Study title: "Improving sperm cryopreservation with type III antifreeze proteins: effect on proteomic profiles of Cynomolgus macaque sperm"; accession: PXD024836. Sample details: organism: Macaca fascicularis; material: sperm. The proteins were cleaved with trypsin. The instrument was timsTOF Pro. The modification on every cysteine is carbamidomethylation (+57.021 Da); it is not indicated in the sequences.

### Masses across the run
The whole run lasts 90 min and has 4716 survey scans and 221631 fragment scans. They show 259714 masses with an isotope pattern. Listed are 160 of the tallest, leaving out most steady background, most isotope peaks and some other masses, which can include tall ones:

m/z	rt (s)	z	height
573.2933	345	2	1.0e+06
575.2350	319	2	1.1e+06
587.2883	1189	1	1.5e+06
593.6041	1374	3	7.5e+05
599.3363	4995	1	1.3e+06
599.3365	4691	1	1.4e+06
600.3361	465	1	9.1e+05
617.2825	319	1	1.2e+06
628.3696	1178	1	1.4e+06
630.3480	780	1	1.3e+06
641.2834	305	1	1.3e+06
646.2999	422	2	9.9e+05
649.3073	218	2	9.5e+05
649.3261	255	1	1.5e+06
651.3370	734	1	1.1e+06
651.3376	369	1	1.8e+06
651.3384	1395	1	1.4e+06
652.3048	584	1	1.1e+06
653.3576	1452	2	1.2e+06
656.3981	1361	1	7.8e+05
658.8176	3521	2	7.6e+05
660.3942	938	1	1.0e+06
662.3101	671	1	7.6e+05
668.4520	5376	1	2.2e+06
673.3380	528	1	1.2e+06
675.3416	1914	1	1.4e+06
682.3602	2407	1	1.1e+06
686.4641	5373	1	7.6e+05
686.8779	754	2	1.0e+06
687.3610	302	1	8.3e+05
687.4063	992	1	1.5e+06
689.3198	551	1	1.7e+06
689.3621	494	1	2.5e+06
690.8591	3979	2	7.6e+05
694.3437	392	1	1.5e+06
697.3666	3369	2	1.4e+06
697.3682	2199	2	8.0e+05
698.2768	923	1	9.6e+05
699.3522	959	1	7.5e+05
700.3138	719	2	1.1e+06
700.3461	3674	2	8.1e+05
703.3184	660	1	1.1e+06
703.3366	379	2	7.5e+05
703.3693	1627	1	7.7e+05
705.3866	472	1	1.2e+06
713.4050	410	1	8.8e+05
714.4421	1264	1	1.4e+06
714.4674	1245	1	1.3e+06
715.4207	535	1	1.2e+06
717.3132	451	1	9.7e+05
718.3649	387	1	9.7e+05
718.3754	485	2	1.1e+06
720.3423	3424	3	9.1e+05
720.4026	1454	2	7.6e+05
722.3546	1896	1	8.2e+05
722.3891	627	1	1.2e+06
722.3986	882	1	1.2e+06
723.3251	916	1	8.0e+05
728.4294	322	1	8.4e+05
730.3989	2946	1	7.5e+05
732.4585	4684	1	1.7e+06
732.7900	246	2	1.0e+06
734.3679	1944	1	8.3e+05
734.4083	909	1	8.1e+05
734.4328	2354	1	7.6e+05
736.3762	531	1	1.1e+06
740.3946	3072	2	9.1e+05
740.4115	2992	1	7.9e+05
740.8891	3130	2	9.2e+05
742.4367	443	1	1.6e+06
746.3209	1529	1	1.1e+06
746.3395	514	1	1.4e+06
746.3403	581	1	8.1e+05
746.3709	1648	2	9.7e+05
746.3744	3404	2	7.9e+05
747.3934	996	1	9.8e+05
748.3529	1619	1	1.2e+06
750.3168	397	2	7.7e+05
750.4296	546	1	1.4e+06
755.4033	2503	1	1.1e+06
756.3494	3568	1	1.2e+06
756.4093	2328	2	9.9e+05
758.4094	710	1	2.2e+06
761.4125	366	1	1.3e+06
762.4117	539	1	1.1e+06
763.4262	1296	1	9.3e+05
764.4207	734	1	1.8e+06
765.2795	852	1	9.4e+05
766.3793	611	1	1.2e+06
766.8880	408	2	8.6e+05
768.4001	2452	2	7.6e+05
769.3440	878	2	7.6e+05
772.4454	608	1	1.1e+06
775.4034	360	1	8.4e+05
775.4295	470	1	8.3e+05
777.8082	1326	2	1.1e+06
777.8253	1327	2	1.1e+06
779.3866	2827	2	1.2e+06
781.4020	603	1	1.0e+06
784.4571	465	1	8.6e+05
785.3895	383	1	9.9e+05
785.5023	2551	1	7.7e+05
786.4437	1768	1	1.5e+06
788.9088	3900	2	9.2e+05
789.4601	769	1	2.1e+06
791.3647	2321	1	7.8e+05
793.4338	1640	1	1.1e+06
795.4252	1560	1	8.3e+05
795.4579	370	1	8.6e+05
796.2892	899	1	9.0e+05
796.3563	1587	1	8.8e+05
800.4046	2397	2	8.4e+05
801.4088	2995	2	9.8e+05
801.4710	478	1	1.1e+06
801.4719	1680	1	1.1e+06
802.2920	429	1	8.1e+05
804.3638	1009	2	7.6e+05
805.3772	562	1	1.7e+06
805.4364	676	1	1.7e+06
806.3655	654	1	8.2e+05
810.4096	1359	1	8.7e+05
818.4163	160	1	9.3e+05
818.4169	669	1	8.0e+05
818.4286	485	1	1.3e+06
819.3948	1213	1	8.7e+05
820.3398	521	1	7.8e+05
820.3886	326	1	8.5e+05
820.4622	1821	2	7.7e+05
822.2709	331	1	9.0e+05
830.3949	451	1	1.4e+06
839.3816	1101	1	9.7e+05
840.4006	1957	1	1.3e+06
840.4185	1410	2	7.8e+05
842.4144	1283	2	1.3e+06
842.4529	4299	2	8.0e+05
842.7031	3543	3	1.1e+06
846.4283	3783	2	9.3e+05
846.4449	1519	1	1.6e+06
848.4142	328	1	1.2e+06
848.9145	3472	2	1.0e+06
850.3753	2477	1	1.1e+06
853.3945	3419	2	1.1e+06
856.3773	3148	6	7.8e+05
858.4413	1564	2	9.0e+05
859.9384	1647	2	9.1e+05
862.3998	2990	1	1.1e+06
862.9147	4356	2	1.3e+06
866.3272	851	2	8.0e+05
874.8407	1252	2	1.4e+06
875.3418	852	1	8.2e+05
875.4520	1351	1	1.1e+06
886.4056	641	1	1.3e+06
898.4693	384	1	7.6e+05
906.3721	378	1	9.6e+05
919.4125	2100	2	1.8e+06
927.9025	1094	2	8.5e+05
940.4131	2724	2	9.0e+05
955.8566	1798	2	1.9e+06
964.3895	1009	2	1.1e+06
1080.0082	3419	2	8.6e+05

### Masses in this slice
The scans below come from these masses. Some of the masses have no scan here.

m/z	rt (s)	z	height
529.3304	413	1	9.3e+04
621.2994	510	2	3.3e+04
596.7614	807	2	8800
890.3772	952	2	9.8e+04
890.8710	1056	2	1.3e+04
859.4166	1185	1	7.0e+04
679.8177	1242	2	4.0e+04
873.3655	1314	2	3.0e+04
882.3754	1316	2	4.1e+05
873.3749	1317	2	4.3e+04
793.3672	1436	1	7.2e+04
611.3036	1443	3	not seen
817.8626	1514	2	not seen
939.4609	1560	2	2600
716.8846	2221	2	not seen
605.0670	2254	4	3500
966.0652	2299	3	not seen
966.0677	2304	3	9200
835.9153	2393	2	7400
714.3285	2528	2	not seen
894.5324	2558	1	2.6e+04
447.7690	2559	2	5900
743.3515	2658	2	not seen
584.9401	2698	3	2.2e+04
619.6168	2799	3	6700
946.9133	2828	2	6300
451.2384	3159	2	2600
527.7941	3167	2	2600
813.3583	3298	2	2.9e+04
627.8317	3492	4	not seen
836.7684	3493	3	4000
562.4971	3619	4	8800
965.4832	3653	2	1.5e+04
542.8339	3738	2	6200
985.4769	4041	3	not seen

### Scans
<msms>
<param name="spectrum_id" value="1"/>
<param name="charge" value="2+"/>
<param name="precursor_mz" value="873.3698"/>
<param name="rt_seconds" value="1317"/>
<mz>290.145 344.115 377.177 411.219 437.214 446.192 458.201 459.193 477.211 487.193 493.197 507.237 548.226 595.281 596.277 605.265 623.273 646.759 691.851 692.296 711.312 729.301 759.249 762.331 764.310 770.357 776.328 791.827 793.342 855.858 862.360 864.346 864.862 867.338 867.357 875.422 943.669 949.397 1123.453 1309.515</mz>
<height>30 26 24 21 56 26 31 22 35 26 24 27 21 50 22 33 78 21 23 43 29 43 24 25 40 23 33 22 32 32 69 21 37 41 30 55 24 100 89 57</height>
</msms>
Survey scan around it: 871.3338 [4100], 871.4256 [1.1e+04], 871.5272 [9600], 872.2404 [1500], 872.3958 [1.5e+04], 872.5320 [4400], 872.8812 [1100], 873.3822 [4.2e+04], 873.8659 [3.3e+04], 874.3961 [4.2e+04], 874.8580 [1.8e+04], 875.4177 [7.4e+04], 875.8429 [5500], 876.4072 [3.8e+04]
Interpreted peaks:
m/z 949.397: y9
m/z 1123.453: y11
m/z 623.273: b6
m/z 862.360: y8
m/z 1309.515: y13
m/z 437.214: b4
m/z 595.281: a6
m/z 692.296: b7-H2O
m/z 764.310: y15 2+
m/z 864.862: p-NH3 2+
m/z 605.265: b6-H2O
m/z 793.342: y7
m/z 290.145: b3
m/z 864.346: p-H2O 2+
Potential peptides:
  FAAFGESSSS[-18.0106]GTEMNNK - 35%

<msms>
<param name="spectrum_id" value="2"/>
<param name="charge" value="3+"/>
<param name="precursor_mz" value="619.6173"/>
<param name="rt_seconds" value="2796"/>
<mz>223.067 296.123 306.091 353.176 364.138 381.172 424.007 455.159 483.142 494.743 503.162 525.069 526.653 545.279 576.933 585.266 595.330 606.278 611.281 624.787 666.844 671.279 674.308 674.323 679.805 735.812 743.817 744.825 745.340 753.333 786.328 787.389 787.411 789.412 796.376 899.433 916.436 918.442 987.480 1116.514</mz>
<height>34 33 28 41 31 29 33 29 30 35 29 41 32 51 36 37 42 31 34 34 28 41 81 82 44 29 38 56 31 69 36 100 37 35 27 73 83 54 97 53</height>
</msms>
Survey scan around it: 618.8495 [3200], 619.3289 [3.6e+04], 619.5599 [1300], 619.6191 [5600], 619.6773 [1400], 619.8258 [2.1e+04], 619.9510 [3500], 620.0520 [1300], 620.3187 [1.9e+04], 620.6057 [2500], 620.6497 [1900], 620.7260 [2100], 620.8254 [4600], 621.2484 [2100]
Interpreted peaks:
m/z 987.480: y8
m/z 916.436: y7
m/z 674.323: y5
m/z 899.433: y7-NH3
m/z 1116.514: y9
m/z 545.279: y4
m/z 679.805: y11 2+
m/z 353.176: b3-H2O
m/z 671.279: y11-NH3 2+
m/z 743.817: y12 2+
m/z 787.411: y6
Potential peptides:
  EQIQE[-18.0106]MEAELENFHK - 75%
  EQIQEME[-18.0106]AELENFHK - 10%

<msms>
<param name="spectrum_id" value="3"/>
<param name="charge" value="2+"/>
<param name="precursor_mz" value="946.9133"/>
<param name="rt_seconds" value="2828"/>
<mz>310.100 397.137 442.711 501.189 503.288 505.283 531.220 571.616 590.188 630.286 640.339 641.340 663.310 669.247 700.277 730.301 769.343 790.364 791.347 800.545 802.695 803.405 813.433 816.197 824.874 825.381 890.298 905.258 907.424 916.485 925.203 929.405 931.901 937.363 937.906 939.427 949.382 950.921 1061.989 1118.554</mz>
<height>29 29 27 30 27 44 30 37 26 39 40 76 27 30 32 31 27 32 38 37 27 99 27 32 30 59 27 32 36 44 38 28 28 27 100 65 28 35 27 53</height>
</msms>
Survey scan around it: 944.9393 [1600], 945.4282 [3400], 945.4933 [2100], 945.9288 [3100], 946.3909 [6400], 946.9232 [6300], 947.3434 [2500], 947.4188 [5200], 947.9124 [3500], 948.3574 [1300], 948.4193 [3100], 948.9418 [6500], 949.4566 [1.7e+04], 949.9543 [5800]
Interpreted peaks:
m/z 937.906: p-H2O 2+
m/z 803.405: y7
m/z 1118.554: y10
m/z 916.485: y8
m/z 640.339: y6
m/z 824.874: y14 2+
m/z 503.288: y5
m/z 890.298: b7
Potential peptides:
  EDSEQWDSIYHALGSR - 90%

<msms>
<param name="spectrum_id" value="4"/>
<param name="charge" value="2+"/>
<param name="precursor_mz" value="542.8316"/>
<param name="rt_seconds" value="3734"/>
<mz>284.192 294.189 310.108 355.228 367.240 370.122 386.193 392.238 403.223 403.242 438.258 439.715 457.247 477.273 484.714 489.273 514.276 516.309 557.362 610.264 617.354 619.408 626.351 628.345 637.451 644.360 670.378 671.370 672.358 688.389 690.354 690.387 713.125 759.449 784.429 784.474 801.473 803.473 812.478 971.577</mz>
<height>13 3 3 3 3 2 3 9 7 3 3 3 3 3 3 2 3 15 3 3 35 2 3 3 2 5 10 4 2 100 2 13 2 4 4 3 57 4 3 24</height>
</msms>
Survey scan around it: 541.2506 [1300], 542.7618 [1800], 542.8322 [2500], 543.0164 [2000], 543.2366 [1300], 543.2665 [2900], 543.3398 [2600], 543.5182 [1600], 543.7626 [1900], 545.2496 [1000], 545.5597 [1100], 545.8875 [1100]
Interpreted peaks:
m/z 688.389: y6
m/z 801.473: y7
m/z 617.354: y5
m/z 971.577: y9
m/z 516.309: y4
m/z 284.192: b3
m/z 670.378: y6-H2O
m/z 392.238: y7-H2O 2+
m/z 403.223: y3
m/z 671.370: y6-NH3
m/z 355.228: int. GLIA
Potential peptides:
  LGLIATILDR - 99%

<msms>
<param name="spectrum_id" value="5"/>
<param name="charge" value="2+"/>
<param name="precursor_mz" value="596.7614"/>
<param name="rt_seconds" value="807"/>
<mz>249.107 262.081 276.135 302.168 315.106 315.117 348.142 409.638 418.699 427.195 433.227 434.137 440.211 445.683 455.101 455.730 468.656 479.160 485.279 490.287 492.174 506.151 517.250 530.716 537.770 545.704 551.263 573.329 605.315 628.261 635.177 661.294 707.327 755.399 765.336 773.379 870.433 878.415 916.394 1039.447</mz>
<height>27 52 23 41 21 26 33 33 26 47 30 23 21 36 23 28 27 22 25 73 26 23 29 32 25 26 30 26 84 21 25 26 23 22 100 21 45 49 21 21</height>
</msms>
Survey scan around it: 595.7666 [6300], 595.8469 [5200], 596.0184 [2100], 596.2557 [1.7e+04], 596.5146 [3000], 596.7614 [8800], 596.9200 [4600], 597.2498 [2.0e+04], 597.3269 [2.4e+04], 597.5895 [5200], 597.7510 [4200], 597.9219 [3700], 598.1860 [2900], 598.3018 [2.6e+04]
Interpreted peaks:
m/z 765.336: y6
m/z 605.315: y5
m/z 490.287: y4
m/z 878.415: y7
m/z 315.117: b3
Potential peptides:
  AT[-18.0106]CLCDTEIK - 40%

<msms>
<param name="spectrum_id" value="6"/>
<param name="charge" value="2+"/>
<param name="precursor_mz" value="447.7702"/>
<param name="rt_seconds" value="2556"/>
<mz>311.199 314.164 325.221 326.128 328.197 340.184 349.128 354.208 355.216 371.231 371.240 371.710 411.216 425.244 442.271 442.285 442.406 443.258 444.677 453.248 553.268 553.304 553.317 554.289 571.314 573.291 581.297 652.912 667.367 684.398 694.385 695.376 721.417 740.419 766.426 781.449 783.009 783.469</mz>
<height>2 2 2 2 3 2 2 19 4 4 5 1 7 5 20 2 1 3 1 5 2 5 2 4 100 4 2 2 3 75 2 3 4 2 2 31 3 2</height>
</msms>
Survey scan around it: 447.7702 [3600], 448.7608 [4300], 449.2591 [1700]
Interpreted peaks:
m/z 571.314: y5
m/z 684.398: y6
m/z 781.449: y7
m/z 442.271: y4
m/z 354.208: y3-NH3
m/z 425.244: y4-NH3
m/z 553.304: y5-H2O
m/z 371.240: y3
m/z 554.289: y5-NH3
m/z 667.367: y6-NH3
m/z 340.184: int. PIE
Potential peptides:
  LPIEAPVR - 99%

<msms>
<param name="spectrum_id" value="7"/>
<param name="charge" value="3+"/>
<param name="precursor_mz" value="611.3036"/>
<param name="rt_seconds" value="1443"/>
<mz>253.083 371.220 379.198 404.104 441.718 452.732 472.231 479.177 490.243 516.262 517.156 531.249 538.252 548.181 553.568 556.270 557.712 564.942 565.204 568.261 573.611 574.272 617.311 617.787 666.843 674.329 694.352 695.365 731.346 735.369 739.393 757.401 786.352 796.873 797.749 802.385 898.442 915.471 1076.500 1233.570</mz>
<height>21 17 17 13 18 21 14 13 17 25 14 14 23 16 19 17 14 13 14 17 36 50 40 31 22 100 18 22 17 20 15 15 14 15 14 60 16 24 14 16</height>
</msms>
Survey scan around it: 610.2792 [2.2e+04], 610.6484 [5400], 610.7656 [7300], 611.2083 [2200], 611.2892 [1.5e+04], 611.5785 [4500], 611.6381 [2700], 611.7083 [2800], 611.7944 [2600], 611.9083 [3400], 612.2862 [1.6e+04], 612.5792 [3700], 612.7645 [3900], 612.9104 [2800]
Interpreted peaks:
m/z 674.329: y6
m/z 802.385: y7
m/z 617.311: y5
m/z 573.611: y15 3+
m/z 516.262: y4
m/z 915.471: y8
m/z 538.252: y9 2+
m/z 731.346: y13 2+
m/z 371.220: b3
m/z 898.442: y8-NH3
m/z 1233.570: y11
m/z 739.393: b7-H2O
m/z 757.401: b7
Potential peptides:
  IKEDISACLQGTHGFR - 99%

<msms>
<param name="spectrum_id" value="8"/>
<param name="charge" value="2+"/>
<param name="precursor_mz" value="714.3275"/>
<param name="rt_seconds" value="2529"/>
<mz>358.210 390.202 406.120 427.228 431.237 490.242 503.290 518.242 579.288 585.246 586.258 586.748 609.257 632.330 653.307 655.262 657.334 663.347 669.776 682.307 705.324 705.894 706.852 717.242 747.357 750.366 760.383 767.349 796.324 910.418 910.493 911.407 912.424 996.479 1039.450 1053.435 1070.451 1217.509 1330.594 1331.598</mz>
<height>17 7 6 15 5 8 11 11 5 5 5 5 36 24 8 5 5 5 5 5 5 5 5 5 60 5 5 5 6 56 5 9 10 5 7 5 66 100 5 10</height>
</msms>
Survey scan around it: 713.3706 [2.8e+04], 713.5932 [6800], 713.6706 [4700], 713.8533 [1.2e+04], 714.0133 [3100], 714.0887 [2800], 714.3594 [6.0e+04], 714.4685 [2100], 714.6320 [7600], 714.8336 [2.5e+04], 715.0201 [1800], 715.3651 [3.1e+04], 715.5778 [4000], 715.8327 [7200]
Interpreted peaks:
m/z 1217.509: y9
m/z 1070.451: y8
m/z 747.357: y6
m/z 910.418: y7
m/z 609.257: y9 2+
m/z 632.330: y5
m/z 358.210: b3
m/z 503.290: y4
m/z 518.242: b4
m/z 490.242: a4
m/z 390.202: y3
m/z 796.324: b6
m/z 1330.594: y10
m/z 1053.435: y8-NH3
m/z 705.324: p-H2O 2+
Potential peptides:
  PIFCYDEINTR - 99%

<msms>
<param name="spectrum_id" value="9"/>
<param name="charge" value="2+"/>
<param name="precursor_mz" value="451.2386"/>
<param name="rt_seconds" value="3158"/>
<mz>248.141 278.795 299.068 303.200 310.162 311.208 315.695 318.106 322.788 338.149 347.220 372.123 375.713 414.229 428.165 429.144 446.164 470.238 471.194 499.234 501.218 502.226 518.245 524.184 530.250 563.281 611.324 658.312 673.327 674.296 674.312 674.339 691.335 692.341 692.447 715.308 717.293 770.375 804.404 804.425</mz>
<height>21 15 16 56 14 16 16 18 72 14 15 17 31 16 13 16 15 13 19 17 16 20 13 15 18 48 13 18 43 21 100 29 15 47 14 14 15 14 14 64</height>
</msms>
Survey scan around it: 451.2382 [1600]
Interpreted peaks:
m/z 674.312: y6-NH3
m/z 804.425: y7
m/z 303.200: y3
m/z 563.281: y5
m/z 673.327: y6-H2O
m/z 502.226: int. IQME
m/z 414.229: y4-H2O
m/z 311.208: a3
m/z 691.335: y6
m/z 446.164: int. QMEG
m/z 470.238: b4
Potential peptides:
  PIQMEGVK - 99%

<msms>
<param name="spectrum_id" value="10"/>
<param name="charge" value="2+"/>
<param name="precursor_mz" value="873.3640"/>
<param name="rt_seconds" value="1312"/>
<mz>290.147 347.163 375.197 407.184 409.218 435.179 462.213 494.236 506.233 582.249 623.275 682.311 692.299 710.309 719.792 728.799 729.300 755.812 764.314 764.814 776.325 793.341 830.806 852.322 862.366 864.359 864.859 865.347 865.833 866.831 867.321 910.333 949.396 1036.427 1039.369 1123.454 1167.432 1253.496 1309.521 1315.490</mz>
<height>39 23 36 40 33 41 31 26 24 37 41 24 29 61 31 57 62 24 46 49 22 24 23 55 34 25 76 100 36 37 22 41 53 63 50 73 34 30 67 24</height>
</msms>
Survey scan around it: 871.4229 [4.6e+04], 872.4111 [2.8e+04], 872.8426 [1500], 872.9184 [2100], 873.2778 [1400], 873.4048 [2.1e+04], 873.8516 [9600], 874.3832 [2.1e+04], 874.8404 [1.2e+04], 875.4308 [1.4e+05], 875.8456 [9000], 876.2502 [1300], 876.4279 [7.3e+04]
Interpreted peaks:
m/z 864.859: p-NH3 2+
m/z 1123.454: y11
m/z 1309.521: y13
m/z 1036.427: y10
m/z 729.300: y14 2+ M+1
m/z 710.309: b7
m/z 728.799: y14 2+
m/z 949.396: y9
m/z 764.814: y15 2+ M+1
m/z 764.314: y15 2+
m/z 623.275: b6
m/z 290.147: b3
m/z 375.197: y3
m/z 862.366: y8
m/z 719.792: y14-H2O 2+
m/z 692.299: b7-H2O
m/z 494.236: b5
m/z 864.359: p-H2O 2+
m/z 793.341: y7
m/z 682.311: a7
m/z 506.233: y4
m/z 755.812: y15-NH3 2+
m/z 776.325: y7-NH3
Potential peptides:
  FAAFGESSSS[-18.0106]GTEMNNK - 75%
  FAAFGESSS[-18.0106]SGTEMNNK - 5%

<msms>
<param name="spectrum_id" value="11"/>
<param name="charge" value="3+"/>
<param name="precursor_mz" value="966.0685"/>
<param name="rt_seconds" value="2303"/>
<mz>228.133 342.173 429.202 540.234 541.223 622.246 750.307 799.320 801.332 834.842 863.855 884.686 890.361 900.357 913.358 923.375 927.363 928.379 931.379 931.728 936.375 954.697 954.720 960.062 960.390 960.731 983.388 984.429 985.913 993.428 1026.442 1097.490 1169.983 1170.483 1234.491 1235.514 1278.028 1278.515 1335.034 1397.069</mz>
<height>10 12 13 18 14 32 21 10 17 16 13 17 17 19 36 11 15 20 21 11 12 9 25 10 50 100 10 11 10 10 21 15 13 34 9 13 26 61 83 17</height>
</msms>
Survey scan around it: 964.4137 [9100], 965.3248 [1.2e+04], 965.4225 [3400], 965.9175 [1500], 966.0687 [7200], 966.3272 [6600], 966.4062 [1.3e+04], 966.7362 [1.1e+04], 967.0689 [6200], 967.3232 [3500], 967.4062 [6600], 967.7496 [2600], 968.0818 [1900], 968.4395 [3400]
Interpreted peaks:
m/z 960.731: p-NH3 3+ M+1
m/z 1335.034: y22 2+
m/z 960.390: p-NH3 3+
m/z 913.358: y7
m/z 1170.483: y19 2+ M+1
m/z 622.246: y5
m/z 1278.028: y21 2+
m/z 1026.442: y8
m/z 750.307: y6
m/z 900.357: b15 2+
m/z 540.234: b5-H2O
m/z 801.332: b7
m/z 890.361: y22 3+
m/z 834.842: b14 2+
m/z 927.363: b16-NH3 2+
m/z 1097.490: y9
m/z 541.223: b5-NH3
m/z 1169.983: y19 2+
m/z 429.202: b4
m/z 342.173: b3
m/z 799.320: b13 2+
m/z 228.133: b2
m/z 960.062: p-H2O 3+
m/z 1234.491: y20 2+
Potential peptides:
  NLNSENEELQEHCAMAIYQCAEDK - 99%

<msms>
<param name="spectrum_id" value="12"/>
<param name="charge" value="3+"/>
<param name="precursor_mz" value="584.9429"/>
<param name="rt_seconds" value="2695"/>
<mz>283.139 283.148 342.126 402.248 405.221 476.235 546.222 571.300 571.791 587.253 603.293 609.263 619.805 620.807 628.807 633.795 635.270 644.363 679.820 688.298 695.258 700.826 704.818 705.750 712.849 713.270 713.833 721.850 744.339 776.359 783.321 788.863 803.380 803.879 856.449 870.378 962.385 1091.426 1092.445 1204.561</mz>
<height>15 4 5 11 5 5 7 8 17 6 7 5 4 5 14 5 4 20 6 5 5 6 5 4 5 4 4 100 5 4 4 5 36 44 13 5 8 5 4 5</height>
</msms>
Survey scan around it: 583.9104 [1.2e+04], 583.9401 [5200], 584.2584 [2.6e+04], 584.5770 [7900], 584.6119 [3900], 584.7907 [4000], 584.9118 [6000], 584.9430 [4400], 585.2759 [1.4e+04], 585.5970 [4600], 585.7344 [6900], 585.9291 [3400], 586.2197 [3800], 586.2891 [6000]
Interpreted peaks:
m/z 721.850: y11 2+
m/z 803.879: y12 2+ M+1
m/z 803.380: y12 2+
m/z 644.363: y5
m/z 628.807: y10 2+
m/z 856.449: y7
m/z 402.248: y3
m/z 571.300: y9 2+
m/z 546.222: b8-H2O 2+
m/z 587.253: int. WDRE
m/z 342.126: int. EPD
m/z 712.849: y11-H2O 2+
m/z 1092.445: b8-NH3
m/z 283.148: a2
m/z 619.805: y10-H2O 2+
Potential peptides:
  FYWDREPDELNIR - 99%

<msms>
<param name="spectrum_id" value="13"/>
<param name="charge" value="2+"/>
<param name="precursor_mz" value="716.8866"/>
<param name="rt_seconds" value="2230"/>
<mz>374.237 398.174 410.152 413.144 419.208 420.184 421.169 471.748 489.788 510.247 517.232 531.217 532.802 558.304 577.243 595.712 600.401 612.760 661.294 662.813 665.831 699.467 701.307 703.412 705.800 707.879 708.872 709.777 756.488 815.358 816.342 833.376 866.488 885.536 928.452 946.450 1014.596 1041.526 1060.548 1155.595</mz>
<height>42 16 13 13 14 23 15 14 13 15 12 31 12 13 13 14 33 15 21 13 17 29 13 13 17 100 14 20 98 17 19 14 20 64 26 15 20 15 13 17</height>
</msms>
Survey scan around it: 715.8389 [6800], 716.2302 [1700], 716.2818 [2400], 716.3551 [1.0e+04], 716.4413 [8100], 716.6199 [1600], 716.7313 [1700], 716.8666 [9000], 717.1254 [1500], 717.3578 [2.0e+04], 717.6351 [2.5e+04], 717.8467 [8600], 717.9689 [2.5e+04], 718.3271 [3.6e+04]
Interpreted peaks:
m/z 707.879: p-H2O 2+
m/z 756.488: y7
m/z 885.536: y8
m/z 374.237: y3
m/z 600.401: y5
m/z 531.217: b5-NH3
m/z 699.467: y6
m/z 928.452: b9-H2O
m/z 420.184: b4
m/z 816.342: b8-NH3
m/z 1155.595: b11-NH3
m/z 815.358: b8-H2O
m/z 946.450: b9
m/z 1041.526: b10-H2O
m/z 421.169: int. YQE
m/z 833.376: b8
Potential peptides:
  QGAYQEGVLLLNK - 99%

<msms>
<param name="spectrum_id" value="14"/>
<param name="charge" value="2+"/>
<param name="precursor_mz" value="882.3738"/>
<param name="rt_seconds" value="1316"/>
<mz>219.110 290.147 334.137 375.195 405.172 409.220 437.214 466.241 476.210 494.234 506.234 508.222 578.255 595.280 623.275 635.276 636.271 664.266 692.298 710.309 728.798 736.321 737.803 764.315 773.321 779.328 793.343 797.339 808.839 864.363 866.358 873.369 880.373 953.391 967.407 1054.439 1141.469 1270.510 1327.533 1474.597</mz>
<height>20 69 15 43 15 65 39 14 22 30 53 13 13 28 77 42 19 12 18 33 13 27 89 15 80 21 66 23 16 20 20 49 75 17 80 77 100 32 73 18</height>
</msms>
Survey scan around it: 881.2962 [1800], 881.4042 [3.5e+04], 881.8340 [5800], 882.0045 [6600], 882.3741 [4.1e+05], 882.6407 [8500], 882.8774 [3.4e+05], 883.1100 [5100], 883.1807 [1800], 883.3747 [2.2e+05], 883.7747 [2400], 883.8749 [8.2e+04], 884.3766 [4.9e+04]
Interpreted peaks:
m/z 1141.469: y11
m/z 737.803: y14 2+
m/z 773.321: y15 2+
m/z 967.407: y9
m/z 623.275: b6
m/z 1054.439: y10
m/z 880.373: y8
m/z 1327.533: y13
m/z 290.147: b3
m/z 793.343: y7
m/z 409.220: a4
m/z 506.234: y4
m/z 873.369: p-H2O 2+
m/z 375.195: y3
m/z 635.276: y5
m/z 437.214: b4
m/z 710.309: b7
m/z 1270.510: y12
m/z 494.234: b5
m/z 595.280: a6
m/z 736.321: y6
m/z 797.339: b8
m/z 779.328: b8-H2O
m/z 866.358: b9-H2O
m/z 219.110: b2
m/z 1474.597: y14
m/z 692.298: b7-H2O
m/z 953.391: b10-H2O
m/z 808.839: y16 2+
m/z 405.172: int. AFGE
m/z 764.315: y15-H2O 2+
m/z 334.137: int. FGE
m/z 466.241: a5
m/z 728.798: y14-H2O 2+
m/z 664.266: y13 2+
Potential peptides:
  FAAFGESSSSGTEMNNK - 99%

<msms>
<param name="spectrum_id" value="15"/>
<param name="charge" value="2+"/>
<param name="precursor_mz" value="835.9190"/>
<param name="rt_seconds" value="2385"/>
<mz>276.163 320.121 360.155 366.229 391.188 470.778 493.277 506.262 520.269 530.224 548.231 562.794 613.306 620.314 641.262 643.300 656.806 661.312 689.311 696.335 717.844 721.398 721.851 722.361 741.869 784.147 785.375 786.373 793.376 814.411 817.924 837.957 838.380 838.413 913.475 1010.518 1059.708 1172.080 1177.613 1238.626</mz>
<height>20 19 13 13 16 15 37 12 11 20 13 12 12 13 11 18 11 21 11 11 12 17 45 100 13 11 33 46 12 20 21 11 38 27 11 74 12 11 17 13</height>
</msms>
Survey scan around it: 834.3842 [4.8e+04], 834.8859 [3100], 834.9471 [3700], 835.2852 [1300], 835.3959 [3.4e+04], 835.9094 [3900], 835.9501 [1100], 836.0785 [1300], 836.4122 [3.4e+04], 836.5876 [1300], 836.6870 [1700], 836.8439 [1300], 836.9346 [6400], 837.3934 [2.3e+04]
Interpreted peaks:
m/z 1010.518: y9
m/z 785.375: y7
m/z 661.312: b6
m/z 530.224: b5-H2O
m/z 276.163: y2
m/z 320.121: b3
m/z 643.300: b6-H2O
m/z 391.188: y3
m/z 1238.626: y11
m/z 741.869: y13 2+
m/z 360.155: int. MLD
m/z 548.231: b5
m/z 913.475: y8
Potential peptides:
  STMLDLPKPPAEDTR - 99%

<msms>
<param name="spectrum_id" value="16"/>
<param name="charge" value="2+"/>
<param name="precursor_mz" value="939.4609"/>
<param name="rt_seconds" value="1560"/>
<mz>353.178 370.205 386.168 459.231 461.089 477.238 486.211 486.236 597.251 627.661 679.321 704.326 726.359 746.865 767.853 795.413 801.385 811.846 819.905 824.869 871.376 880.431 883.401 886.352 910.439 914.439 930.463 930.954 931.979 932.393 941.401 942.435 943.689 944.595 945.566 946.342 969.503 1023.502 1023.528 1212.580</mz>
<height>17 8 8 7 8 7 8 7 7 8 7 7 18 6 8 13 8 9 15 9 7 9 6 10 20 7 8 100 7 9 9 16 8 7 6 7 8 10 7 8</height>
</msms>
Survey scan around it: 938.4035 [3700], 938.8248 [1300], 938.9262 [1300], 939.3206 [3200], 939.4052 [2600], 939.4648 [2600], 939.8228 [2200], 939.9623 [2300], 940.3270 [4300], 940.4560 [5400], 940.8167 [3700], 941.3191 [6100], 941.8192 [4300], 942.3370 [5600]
Interpreted peaks:
m/z 930.954: p-NH3 2+
m/z 910.439: y7
m/z 353.178: b3-NH3
m/z 795.413: y6
m/z 930.463: p-H2O 2+
m/z 386.168: int. QEQ
m/z 370.205: b3
m/z 1023.528: y8
Potential peptides:
  QLQEQVELDQNHLQR - 60%

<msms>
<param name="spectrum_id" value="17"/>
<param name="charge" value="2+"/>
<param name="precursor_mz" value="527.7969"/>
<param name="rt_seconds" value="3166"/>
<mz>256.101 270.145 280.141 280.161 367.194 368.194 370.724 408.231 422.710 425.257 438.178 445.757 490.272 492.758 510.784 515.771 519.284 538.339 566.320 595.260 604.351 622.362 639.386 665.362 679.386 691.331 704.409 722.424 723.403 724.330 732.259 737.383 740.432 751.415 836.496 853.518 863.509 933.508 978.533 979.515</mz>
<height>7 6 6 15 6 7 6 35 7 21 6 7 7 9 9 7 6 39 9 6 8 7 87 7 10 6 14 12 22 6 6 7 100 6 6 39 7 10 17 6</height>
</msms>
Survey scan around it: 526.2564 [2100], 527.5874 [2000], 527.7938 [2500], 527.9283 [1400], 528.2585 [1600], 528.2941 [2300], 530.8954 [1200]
Interpreted peaks:
m/z 740.432: y6
m/z 639.386: y5
m/z 853.518: y7
m/z 538.339: y4
m/z 408.231: y3-NH3
m/z 723.403: y6-NH3
m/z 425.257: y3
m/z 722.424: y6-H2O
m/z 622.362: y5-NH3
m/z 519.284: p-NH3 2+
m/z 836.496: y7-NH3
m/z 370.724: y6 2+
Potential peptides:
  SNLTTLHLR - 99%

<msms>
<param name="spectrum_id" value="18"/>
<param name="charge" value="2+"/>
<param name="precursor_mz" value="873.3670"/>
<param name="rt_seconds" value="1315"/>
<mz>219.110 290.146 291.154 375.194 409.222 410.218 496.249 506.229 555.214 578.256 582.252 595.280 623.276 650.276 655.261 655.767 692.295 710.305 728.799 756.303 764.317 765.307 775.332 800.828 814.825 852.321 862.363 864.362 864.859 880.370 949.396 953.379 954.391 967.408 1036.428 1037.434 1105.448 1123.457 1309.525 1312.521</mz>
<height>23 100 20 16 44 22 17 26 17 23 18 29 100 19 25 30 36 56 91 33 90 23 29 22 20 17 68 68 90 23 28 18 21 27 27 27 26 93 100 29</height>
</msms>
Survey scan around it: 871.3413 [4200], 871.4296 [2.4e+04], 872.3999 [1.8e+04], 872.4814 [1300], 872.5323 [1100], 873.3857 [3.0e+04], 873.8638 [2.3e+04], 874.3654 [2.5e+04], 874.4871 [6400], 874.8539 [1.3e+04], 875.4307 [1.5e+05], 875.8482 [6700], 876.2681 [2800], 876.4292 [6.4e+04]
Relative to scan 14, the neutral mass is about 18.01 Da lighter. The peaks in common include that scan's b2, b3, b6, b7, y3 and y4. Moved by the same mass: that scan's y7 to 775.332, y8 to 862.363, y9 to 949.396, y10 to 1036.428, y11 to 1123.457.
Interpreted peaks:
m/z 290.146: b3
m/z 623.276: b6
m/z 1309.525: y13
m/z 1123.457: y11
m/z 728.799: y14 2+
m/z 764.317: y15 2+
m/z 864.859: p-NH3 2+
m/z 862.363: y8
m/z 864.362: p-H2O 2+
m/z 710.305: b7
m/z 692.295: b7-H2O
m/z 655.767: y13 2+ M+1
m/z 775.332: y7
m/z 595.280: a6
m/z 949.396: y9
m/z 1037.434: y10 M+1
m/z 1036.428: y10
m/z 506.229: y4
m/z 1105.448: y11-H2O
m/z 655.261: y13 2+
m/z 219.110: b2
m/z 953.379: b10-H2O
m/z 375.194: y3
Potential peptides:
  FAAFGESSSSGT[-18.0106]EMNNK - 55%
  FAAFGESSSSGTE[-18.0106]MNNK - 30%

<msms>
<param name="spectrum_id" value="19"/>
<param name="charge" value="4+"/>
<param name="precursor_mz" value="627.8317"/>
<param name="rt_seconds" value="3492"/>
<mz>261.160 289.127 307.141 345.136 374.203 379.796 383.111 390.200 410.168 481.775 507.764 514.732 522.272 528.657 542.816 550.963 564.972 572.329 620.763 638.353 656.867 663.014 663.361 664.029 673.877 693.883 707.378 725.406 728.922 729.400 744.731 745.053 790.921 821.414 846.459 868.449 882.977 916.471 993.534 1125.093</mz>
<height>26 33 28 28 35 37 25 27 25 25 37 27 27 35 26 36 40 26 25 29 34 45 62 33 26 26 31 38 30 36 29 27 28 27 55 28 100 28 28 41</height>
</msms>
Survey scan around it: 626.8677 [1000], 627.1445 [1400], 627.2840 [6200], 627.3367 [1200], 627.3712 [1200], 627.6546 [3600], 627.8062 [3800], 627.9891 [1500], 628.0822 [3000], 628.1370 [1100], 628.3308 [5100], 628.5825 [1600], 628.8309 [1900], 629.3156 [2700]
Interpreted peaks:
m/z 846.459: y14 2+
m/z 725.406: y12 2+
m/z 656.867: y11 2+
m/z 307.141: y2
m/z 790.921: b13 2+
m/z 993.534: y17-H2O 2+
m/z 522.272: int. HLDR
m/z 390.200: b3
m/z 261.160: b2
m/z 542.816: y9 2+
Potential peptides:
  LFEDQLALEHLDRPQLVALCK - 90%

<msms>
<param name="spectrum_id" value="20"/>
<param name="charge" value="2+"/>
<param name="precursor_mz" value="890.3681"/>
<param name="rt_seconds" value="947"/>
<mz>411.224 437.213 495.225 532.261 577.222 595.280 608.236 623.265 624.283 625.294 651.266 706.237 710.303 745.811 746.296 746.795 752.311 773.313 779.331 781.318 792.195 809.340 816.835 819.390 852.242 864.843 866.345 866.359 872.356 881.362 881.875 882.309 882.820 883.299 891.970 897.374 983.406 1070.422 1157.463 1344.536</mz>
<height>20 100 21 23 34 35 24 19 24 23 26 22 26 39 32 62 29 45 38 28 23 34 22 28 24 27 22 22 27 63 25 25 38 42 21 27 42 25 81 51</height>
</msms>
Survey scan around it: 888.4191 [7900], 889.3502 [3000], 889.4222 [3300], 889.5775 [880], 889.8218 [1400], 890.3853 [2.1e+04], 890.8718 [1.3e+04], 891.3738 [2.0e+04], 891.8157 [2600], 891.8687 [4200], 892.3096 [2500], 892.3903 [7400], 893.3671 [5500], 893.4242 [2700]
Compared with scan 14, this peptide measures about 15.99 Da heavier. The peaks in common include that scan's b4, b6 and b7. Moved by the same mass: that scan's y5 to 651.266, y6 to 752.311, y7 to 809.340, y9 to 983.406, y10 to 1070.422.
Interpreted peaks:
m/z 437.213: b4
m/z 1157.463: y11
m/z 881.362: p-H2O 2+
m/z 983.406: y9
m/z 745.811: y14 2+
m/z 779.331: b8-H2O
m/z 595.280: a6
m/z 809.340: y7
m/z 752.311: y6
m/z 781.318: y15 2+
m/z 651.266: y5
m/z 710.303: b7
m/z 881.875: p-NH3 2+
m/z 1070.422: y10
m/z 816.835: y16 2+
m/z 866.359: b9-H2O
m/z 623.265: b6
Potential peptides:
  FAAFGESSSSGTEM[+15.9949]NNK - 99%

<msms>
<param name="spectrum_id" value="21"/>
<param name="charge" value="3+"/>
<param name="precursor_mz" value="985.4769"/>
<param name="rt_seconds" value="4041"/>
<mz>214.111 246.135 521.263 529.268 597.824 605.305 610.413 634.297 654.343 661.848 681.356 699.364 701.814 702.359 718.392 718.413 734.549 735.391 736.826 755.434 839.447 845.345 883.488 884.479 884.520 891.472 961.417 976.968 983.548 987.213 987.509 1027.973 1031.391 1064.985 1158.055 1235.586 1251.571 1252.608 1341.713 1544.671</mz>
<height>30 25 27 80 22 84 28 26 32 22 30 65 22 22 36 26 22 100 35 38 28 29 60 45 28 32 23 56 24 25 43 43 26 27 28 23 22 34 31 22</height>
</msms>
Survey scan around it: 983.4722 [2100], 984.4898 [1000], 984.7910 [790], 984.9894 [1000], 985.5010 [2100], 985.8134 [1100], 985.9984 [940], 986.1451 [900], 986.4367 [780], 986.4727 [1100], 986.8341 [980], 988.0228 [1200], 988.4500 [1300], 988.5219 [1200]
Interpreted peaks:
m/z 529.268: y6
m/z 699.364: b8
m/z 883.488: y9
m/z 755.434: y8
m/z 681.356: b8-H2O
m/z 597.824: y12-H2O 2+
m/z 661.848: y13-H2O 2+
Potential peptides:
  LAGEGATVAACDLDGAAAQETVQLLGGPGNK - 60%

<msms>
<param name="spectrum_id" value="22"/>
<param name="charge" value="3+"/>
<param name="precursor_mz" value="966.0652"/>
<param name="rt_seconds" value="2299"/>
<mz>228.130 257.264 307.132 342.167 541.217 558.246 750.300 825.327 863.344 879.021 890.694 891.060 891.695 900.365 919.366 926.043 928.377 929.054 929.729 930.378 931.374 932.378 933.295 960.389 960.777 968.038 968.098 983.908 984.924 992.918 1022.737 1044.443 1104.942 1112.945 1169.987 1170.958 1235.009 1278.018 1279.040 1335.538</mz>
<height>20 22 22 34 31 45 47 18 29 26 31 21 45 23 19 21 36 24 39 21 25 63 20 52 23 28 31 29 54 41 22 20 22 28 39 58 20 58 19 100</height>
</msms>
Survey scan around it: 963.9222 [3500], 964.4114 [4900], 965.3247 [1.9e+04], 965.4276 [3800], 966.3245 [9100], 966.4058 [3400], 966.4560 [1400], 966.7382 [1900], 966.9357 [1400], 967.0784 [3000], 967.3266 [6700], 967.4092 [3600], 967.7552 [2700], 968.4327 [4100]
Same precursor as scan 11 and at about the same time. Shared peaks include scan 11's b2, b3, b15 2+, y6, y19 2+ and y21 2+.
Interpreted peaks:
m/z 1278.018: y21 2+
m/z 960.389: p-NH3 3+
m/z 750.300: y6
m/z 558.246: b5
m/z 1169.987: y19 2+
m/z 342.167: b3
m/z 541.217: b5-NH3
m/z 983.908: y16 2+
m/z 863.344: y14 2+
m/z 1112.945: y18 2+
m/z 900.365: b15 2+
m/z 930.378: b8
m/z 228.130: b2
Potential peptides:
  NLNSENEELQEHCAMAIYQCAEDK - 90%

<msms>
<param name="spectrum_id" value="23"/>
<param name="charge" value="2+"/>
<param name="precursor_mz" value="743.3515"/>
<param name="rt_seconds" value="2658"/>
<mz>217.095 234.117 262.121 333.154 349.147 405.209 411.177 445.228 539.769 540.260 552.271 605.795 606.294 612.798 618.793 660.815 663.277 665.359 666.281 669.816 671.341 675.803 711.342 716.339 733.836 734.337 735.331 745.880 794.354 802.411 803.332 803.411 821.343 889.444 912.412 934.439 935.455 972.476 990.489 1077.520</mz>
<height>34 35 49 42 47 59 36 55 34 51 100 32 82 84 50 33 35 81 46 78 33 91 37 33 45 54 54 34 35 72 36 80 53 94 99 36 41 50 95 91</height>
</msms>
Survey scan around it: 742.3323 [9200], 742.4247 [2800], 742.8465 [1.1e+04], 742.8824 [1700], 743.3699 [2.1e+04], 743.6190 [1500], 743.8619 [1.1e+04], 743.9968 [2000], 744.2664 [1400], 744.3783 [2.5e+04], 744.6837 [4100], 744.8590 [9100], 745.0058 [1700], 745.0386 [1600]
Interpreted peaks:
m/z 552.271: y4
m/z 990.489: y8
m/z 889.444: y7
m/z 1077.520: y9
m/z 612.798: y10 2+
m/z 665.359: y5
m/z 669.816: y11 2+
m/z 802.411: y6
m/z 405.209: y3
m/z 445.228: y7 2+
m/z 734.337: p-H2O 2+
m/z 821.343: b7
m/z 972.476: y8-H2O
m/z 262.121: b2
m/z 349.147: int. NFS
m/z 666.281: b6-H2O
m/z 934.439: b8
m/z 803.332: b7-H2O
m/z 411.177: b7 2+
m/z 234.117: a2
m/z 660.815: y11-H2O 2+
Potential peptides:
  FNFSTSHIFETR - 99%

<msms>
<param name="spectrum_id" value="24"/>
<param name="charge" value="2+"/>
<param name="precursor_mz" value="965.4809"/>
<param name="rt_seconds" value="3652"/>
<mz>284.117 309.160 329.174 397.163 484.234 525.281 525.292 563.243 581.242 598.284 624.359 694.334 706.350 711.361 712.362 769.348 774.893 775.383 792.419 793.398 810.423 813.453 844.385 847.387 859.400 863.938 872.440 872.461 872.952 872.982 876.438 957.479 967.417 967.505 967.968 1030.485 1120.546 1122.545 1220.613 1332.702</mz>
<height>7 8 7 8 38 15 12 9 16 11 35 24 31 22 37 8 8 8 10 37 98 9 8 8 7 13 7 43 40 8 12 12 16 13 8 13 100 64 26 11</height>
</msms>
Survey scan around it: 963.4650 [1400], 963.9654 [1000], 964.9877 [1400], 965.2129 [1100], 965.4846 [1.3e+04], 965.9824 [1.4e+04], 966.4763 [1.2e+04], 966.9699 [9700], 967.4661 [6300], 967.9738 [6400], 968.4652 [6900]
Interpreted peaks:
m/z 1120.546: y10
m/z 810.423: b8
m/z 872.461: y16 2+
m/z 484.234: b5
m/z 793.398: b8-NH3
m/z 706.350: y6
m/z 694.334: b7-NH3
m/z 711.361: b7
m/z 581.242: b6-NH3
m/z 863.938: y16-NH3 2+
m/z 1332.702: y12
m/z 598.284: b6
m/z 792.419: b8-H2O
m/z 284.117: b3
Potential peptides:
  GEPVTNLVPSMVSLEETK - 90%

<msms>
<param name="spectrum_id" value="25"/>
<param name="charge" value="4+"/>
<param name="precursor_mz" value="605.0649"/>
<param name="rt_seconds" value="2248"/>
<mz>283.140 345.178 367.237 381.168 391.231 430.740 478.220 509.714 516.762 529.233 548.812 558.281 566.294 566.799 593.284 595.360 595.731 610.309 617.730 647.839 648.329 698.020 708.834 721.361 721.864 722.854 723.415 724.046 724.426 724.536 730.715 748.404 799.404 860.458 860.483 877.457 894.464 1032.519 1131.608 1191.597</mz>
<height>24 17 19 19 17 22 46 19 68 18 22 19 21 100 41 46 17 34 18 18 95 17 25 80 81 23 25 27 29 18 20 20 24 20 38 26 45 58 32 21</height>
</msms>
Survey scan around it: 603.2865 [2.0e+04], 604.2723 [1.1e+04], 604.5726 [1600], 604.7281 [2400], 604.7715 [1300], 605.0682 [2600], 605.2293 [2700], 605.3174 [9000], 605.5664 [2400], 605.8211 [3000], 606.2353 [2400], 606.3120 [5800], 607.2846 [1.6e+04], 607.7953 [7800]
Interpreted peaks:
m/z 721.864: y12 2+ M+1
m/z 721.361: y12 2+
m/z 516.762: y9 2+
m/z 1032.519: y9
m/z 478.220: int. PPDAP
m/z 595.360: y5
m/z 593.284: b6-NH3
m/z 860.483: y7
m/z 610.309: b6
m/z 877.457: b9
m/z 723.415: y6
m/z 799.404: y14 2+
m/z 430.740: y7 2+
m/z 566.294: y10 2+
m/z 647.839: y11 2+
m/z 345.178: b7-H2O 2+
Potential peptides:
  TKPPDAPIGVFYVGDHQALVHR - 90%

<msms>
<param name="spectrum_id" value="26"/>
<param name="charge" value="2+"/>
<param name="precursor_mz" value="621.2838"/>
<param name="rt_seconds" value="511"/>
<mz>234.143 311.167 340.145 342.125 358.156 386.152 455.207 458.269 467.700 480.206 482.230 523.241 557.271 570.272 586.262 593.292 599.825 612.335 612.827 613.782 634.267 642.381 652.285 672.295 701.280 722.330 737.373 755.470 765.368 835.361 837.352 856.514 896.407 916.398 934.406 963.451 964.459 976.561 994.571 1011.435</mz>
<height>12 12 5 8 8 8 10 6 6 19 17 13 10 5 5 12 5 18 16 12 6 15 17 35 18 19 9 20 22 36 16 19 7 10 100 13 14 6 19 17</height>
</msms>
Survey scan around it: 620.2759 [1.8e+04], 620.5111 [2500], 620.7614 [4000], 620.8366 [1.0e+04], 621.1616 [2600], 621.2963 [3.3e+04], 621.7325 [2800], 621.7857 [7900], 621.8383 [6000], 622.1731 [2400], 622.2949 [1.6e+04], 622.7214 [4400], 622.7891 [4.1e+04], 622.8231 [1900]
Interpreted peaks:
m/z 835.361: y7
m/z 672.295: y6
m/z 482.230: y8 2+
m/z 964.459: y8 M+1
m/z 963.451: y8
m/z 557.271: y5
m/z 570.272: b4
Potential peptides:
  MFKYDSTHGR - 85%

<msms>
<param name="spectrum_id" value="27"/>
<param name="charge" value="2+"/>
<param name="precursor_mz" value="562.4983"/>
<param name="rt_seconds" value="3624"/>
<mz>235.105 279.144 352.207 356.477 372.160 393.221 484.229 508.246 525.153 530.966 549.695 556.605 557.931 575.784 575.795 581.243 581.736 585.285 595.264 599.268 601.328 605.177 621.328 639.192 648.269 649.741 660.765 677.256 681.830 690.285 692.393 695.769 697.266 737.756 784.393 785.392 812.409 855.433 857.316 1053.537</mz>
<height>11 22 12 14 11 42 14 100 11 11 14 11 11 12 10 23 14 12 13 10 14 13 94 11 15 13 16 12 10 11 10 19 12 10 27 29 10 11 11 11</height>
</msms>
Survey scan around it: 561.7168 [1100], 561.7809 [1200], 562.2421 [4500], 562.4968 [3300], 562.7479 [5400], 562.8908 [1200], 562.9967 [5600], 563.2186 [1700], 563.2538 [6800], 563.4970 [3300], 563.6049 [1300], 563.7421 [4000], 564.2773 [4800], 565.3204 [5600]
Interpreted peaks: nothing assigned
Potential peptides: no peptide assigned

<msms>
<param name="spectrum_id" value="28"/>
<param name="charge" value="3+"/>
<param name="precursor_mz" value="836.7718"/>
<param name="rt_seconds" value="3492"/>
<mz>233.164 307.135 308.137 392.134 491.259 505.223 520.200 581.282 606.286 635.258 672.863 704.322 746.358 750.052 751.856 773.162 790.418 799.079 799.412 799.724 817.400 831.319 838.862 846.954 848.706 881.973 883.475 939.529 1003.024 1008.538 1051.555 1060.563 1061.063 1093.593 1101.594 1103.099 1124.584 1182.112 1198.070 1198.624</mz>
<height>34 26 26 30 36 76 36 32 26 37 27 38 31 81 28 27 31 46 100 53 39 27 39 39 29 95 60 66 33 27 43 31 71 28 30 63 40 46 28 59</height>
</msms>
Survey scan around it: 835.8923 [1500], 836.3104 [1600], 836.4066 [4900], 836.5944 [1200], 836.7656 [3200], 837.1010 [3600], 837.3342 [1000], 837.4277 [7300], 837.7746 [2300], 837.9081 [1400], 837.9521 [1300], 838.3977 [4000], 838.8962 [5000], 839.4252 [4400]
Interpreted peaks:
m/z 799.412: y20 3+ M+1
m/z 881.973: y15 2+
m/z 750.052: y19 3+
m/z 505.223: b4
m/z 799.079: y20 3+
m/z 1051.555: y18-NH3 2+
m/z 1124.584: y19 2+
m/z 817.400: b7
m/z 491.259: y4
m/z 520.200: int. FEDQ
m/z 233.164: a2
m/z 746.358: b6
m/z 1101.594: b19 2+
m/z 307.135: y2
Potential peptides:
  LFEDQLALEHLDRPQLVALCK - 90%

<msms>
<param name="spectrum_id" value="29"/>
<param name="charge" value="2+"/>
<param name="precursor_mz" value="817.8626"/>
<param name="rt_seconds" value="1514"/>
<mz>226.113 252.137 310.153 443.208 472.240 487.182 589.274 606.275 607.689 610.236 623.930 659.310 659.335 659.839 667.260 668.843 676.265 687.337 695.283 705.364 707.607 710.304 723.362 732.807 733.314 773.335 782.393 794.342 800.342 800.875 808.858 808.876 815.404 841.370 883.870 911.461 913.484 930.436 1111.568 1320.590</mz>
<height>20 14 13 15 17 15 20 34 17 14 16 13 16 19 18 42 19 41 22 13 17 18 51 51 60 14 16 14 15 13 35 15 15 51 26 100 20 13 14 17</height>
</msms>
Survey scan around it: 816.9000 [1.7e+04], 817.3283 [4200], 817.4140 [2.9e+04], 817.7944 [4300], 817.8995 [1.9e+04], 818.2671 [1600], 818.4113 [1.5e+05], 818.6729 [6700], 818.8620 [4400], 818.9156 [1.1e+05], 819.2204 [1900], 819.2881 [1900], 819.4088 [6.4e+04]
Interpreted peaks:
m/z 733.314: y12 2+ M+1
m/z 732.807: y12 2+
m/z 841.370: y7
m/z 808.858: p-H2O 2+
m/z 695.283: b12 2+
m/z 676.265: y11 2+
m/z 667.260: y11-H2O 2+
m/z 472.240: y4-H2O
m/z 773.335: y13-H2O 2+
Potential peptides:
  AVLEEDHYGMEDVK - 50%

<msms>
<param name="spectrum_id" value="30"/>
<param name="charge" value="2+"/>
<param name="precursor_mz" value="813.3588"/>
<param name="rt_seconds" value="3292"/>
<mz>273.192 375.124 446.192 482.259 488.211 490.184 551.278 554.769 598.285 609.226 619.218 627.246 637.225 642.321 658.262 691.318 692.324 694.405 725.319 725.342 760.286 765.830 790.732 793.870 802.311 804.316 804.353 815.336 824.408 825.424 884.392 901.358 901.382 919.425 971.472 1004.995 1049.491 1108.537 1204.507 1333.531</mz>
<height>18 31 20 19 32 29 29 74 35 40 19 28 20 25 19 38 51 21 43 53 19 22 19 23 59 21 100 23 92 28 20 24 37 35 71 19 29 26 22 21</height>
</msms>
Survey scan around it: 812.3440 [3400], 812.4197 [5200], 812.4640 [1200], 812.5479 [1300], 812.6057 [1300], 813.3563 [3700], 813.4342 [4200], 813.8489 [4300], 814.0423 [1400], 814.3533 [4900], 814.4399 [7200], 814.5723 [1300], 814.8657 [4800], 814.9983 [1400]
Interpreted peaks:
m/z 804.353: p-H2O 2+
m/z 824.408: y8
m/z 554.769: y10 2+
m/z 971.472: y9
m/z 802.311: b6
m/z 725.342: y7
m/z 691.318: y12 2+
m/z 901.382: b7
m/z 598.285: y11 2+
m/z 551.278: y5
m/z 1108.537: y10
m/z 637.225: b5-H2O
Potential peptides:
  EDWSHFVSSAGEFK - 99%

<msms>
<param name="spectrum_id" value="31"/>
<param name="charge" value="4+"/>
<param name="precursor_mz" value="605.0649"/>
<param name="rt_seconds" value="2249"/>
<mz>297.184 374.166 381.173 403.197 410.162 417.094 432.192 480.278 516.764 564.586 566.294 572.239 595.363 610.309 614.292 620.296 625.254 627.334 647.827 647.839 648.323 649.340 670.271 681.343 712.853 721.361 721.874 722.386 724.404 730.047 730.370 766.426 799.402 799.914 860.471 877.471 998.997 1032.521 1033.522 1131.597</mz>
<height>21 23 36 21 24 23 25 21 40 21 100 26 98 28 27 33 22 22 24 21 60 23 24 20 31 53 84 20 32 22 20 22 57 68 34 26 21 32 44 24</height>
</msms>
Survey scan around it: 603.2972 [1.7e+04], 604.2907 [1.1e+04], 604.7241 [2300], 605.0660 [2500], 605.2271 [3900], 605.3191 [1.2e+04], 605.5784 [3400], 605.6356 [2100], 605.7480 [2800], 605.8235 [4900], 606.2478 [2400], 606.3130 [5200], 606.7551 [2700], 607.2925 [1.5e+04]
The same precursor as scan 25 and at about the same time. Recurring here: that scan's y5, y7, y9, y9 2+, y10 2+, y11 2+, y12 2+ and y14 2+.
Interpreted peaks:
m/z 566.294: y10 2+
m/z 595.363: y5
m/z 721.874: b14 2+
m/z 799.402: y14 2+
m/z 721.361: y12 2+
m/z 516.764: y9 2+
m/z 381.173: int. PPDA
m/z 860.471: y7
m/z 1032.521: y9
m/z 712.853: y12-NH3 2+
m/z 610.309: b6
m/z 877.471: b9
m/z 1131.597: y10
m/z 730.047: y20 3+
m/z 647.839: y11 2+
Potential peptides:
  TKPPDAPIGVFYVGDHQALVHR - 99%

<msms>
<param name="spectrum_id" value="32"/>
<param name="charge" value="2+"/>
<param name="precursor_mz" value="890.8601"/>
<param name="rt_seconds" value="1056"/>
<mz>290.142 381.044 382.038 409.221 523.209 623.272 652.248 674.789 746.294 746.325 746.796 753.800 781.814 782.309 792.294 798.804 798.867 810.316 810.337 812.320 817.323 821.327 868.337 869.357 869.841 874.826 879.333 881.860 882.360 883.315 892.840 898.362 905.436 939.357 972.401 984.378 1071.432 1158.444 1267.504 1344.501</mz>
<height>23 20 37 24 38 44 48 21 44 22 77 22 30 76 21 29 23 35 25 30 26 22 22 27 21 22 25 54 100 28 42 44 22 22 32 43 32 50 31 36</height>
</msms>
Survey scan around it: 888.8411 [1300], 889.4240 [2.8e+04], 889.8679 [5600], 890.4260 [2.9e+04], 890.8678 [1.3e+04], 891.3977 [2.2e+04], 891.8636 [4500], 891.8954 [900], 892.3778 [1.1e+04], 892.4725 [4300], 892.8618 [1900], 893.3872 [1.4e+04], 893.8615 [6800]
Against scan 20, the neutral mass is about 0.98 Da heavier. Recurring here: that scan's b6. Moved by the same mass, divided by the ion's charge: scan 20's y5 to 652.248, y7 to 810.316, y9 to 984.378, y11 to 1158.444, y14 2+ to 746.294.
Interpreted peaks:
m/z 882.360: p-NH3 2+
m/z 746.796: y14 2+ M+1
m/z 881.860: p-H2O 2+
m/z 1158.444: y11
m/z 652.248: y5
m/z 623.272: b6
m/z 746.294: y14 2+
m/z 984.378: y9
m/z 523.209: y4
m/z 1344.501: y13
m/z 810.316: y7
m/z 1071.432: y10
m/z 781.814: y15 2+
m/z 817.323: y16 2+
m/z 879.333: y8-H2O
m/z 290.142: b3
m/z 746.325: y7-CH4SO
m/z 792.294: y7-H2O
Potential peptides:
  FAAFGESSSSGTEM[+15.9949]NN[+0.9840]K - 55%
  FAAFGESSSSGTEM[+15.9949]N[+0.9840]NK - 40%

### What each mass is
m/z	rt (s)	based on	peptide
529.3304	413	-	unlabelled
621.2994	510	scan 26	MFKYDSTHGR
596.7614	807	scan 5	AT[-18.0106]CLCDTEIK (only a guess)
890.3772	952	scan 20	FAAFGESSSSGTEM[+15.9949]NNK
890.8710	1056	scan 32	FAAFGESSSSGTEM[+15.9949]NN[+0.9840]K (site uncertain)
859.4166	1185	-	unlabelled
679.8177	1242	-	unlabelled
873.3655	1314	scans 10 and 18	FAAFGESSSS[-18.0106]GTEMNNK (site uncertain)
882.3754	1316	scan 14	FAAFGESSSSGTEMNNK
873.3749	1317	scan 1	FAAFGESSSS[-18.0106]GTEMNNK (only a guess)
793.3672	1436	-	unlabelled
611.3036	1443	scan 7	IKEDISACLQGTHGFR
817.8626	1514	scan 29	AVLEEDHYGMEDVK (only a guess)
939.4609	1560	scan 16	QLQEQVELDQNHLQR (uncertain)
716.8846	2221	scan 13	QGAYQEGVLLLNK
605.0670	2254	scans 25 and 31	TKPPDAPIGVFYVGDHQALVHR
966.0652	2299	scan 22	NLNSENEELQEHCAMAIYQCAEDK
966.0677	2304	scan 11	NLNSENEELQEHCAMAIYQCAEDK
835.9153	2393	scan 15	STMLDLPKPPAEDTR
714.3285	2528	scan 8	PIFCYDEINTR
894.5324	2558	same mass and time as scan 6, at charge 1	LPIEAPVR
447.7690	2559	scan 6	LPIEAPVR
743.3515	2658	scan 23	FNFSTSHIFETR
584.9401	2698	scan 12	FYWDREPDELNIR
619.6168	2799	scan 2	EQIQE[-18.0106]MEAELENFHK (uncertain)
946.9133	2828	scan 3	EDSEQWDSIYHALGSR
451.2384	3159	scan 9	PIQMEGVK
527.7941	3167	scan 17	SNLTTLHLR
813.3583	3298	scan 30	EDWSHFVSSAGEFK
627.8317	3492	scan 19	LFEDQLALEHLDRPQLVALCK
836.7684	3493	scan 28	LFEDQLALEHLDRPQLVALCK
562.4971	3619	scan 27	unlabelled
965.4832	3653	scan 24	GEPVTNLVPSMVSLEETK
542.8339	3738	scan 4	LGLIATILDR
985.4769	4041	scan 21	LAGEGATVAACDLDGAAAQETVQLLGGPGNK (uncertain)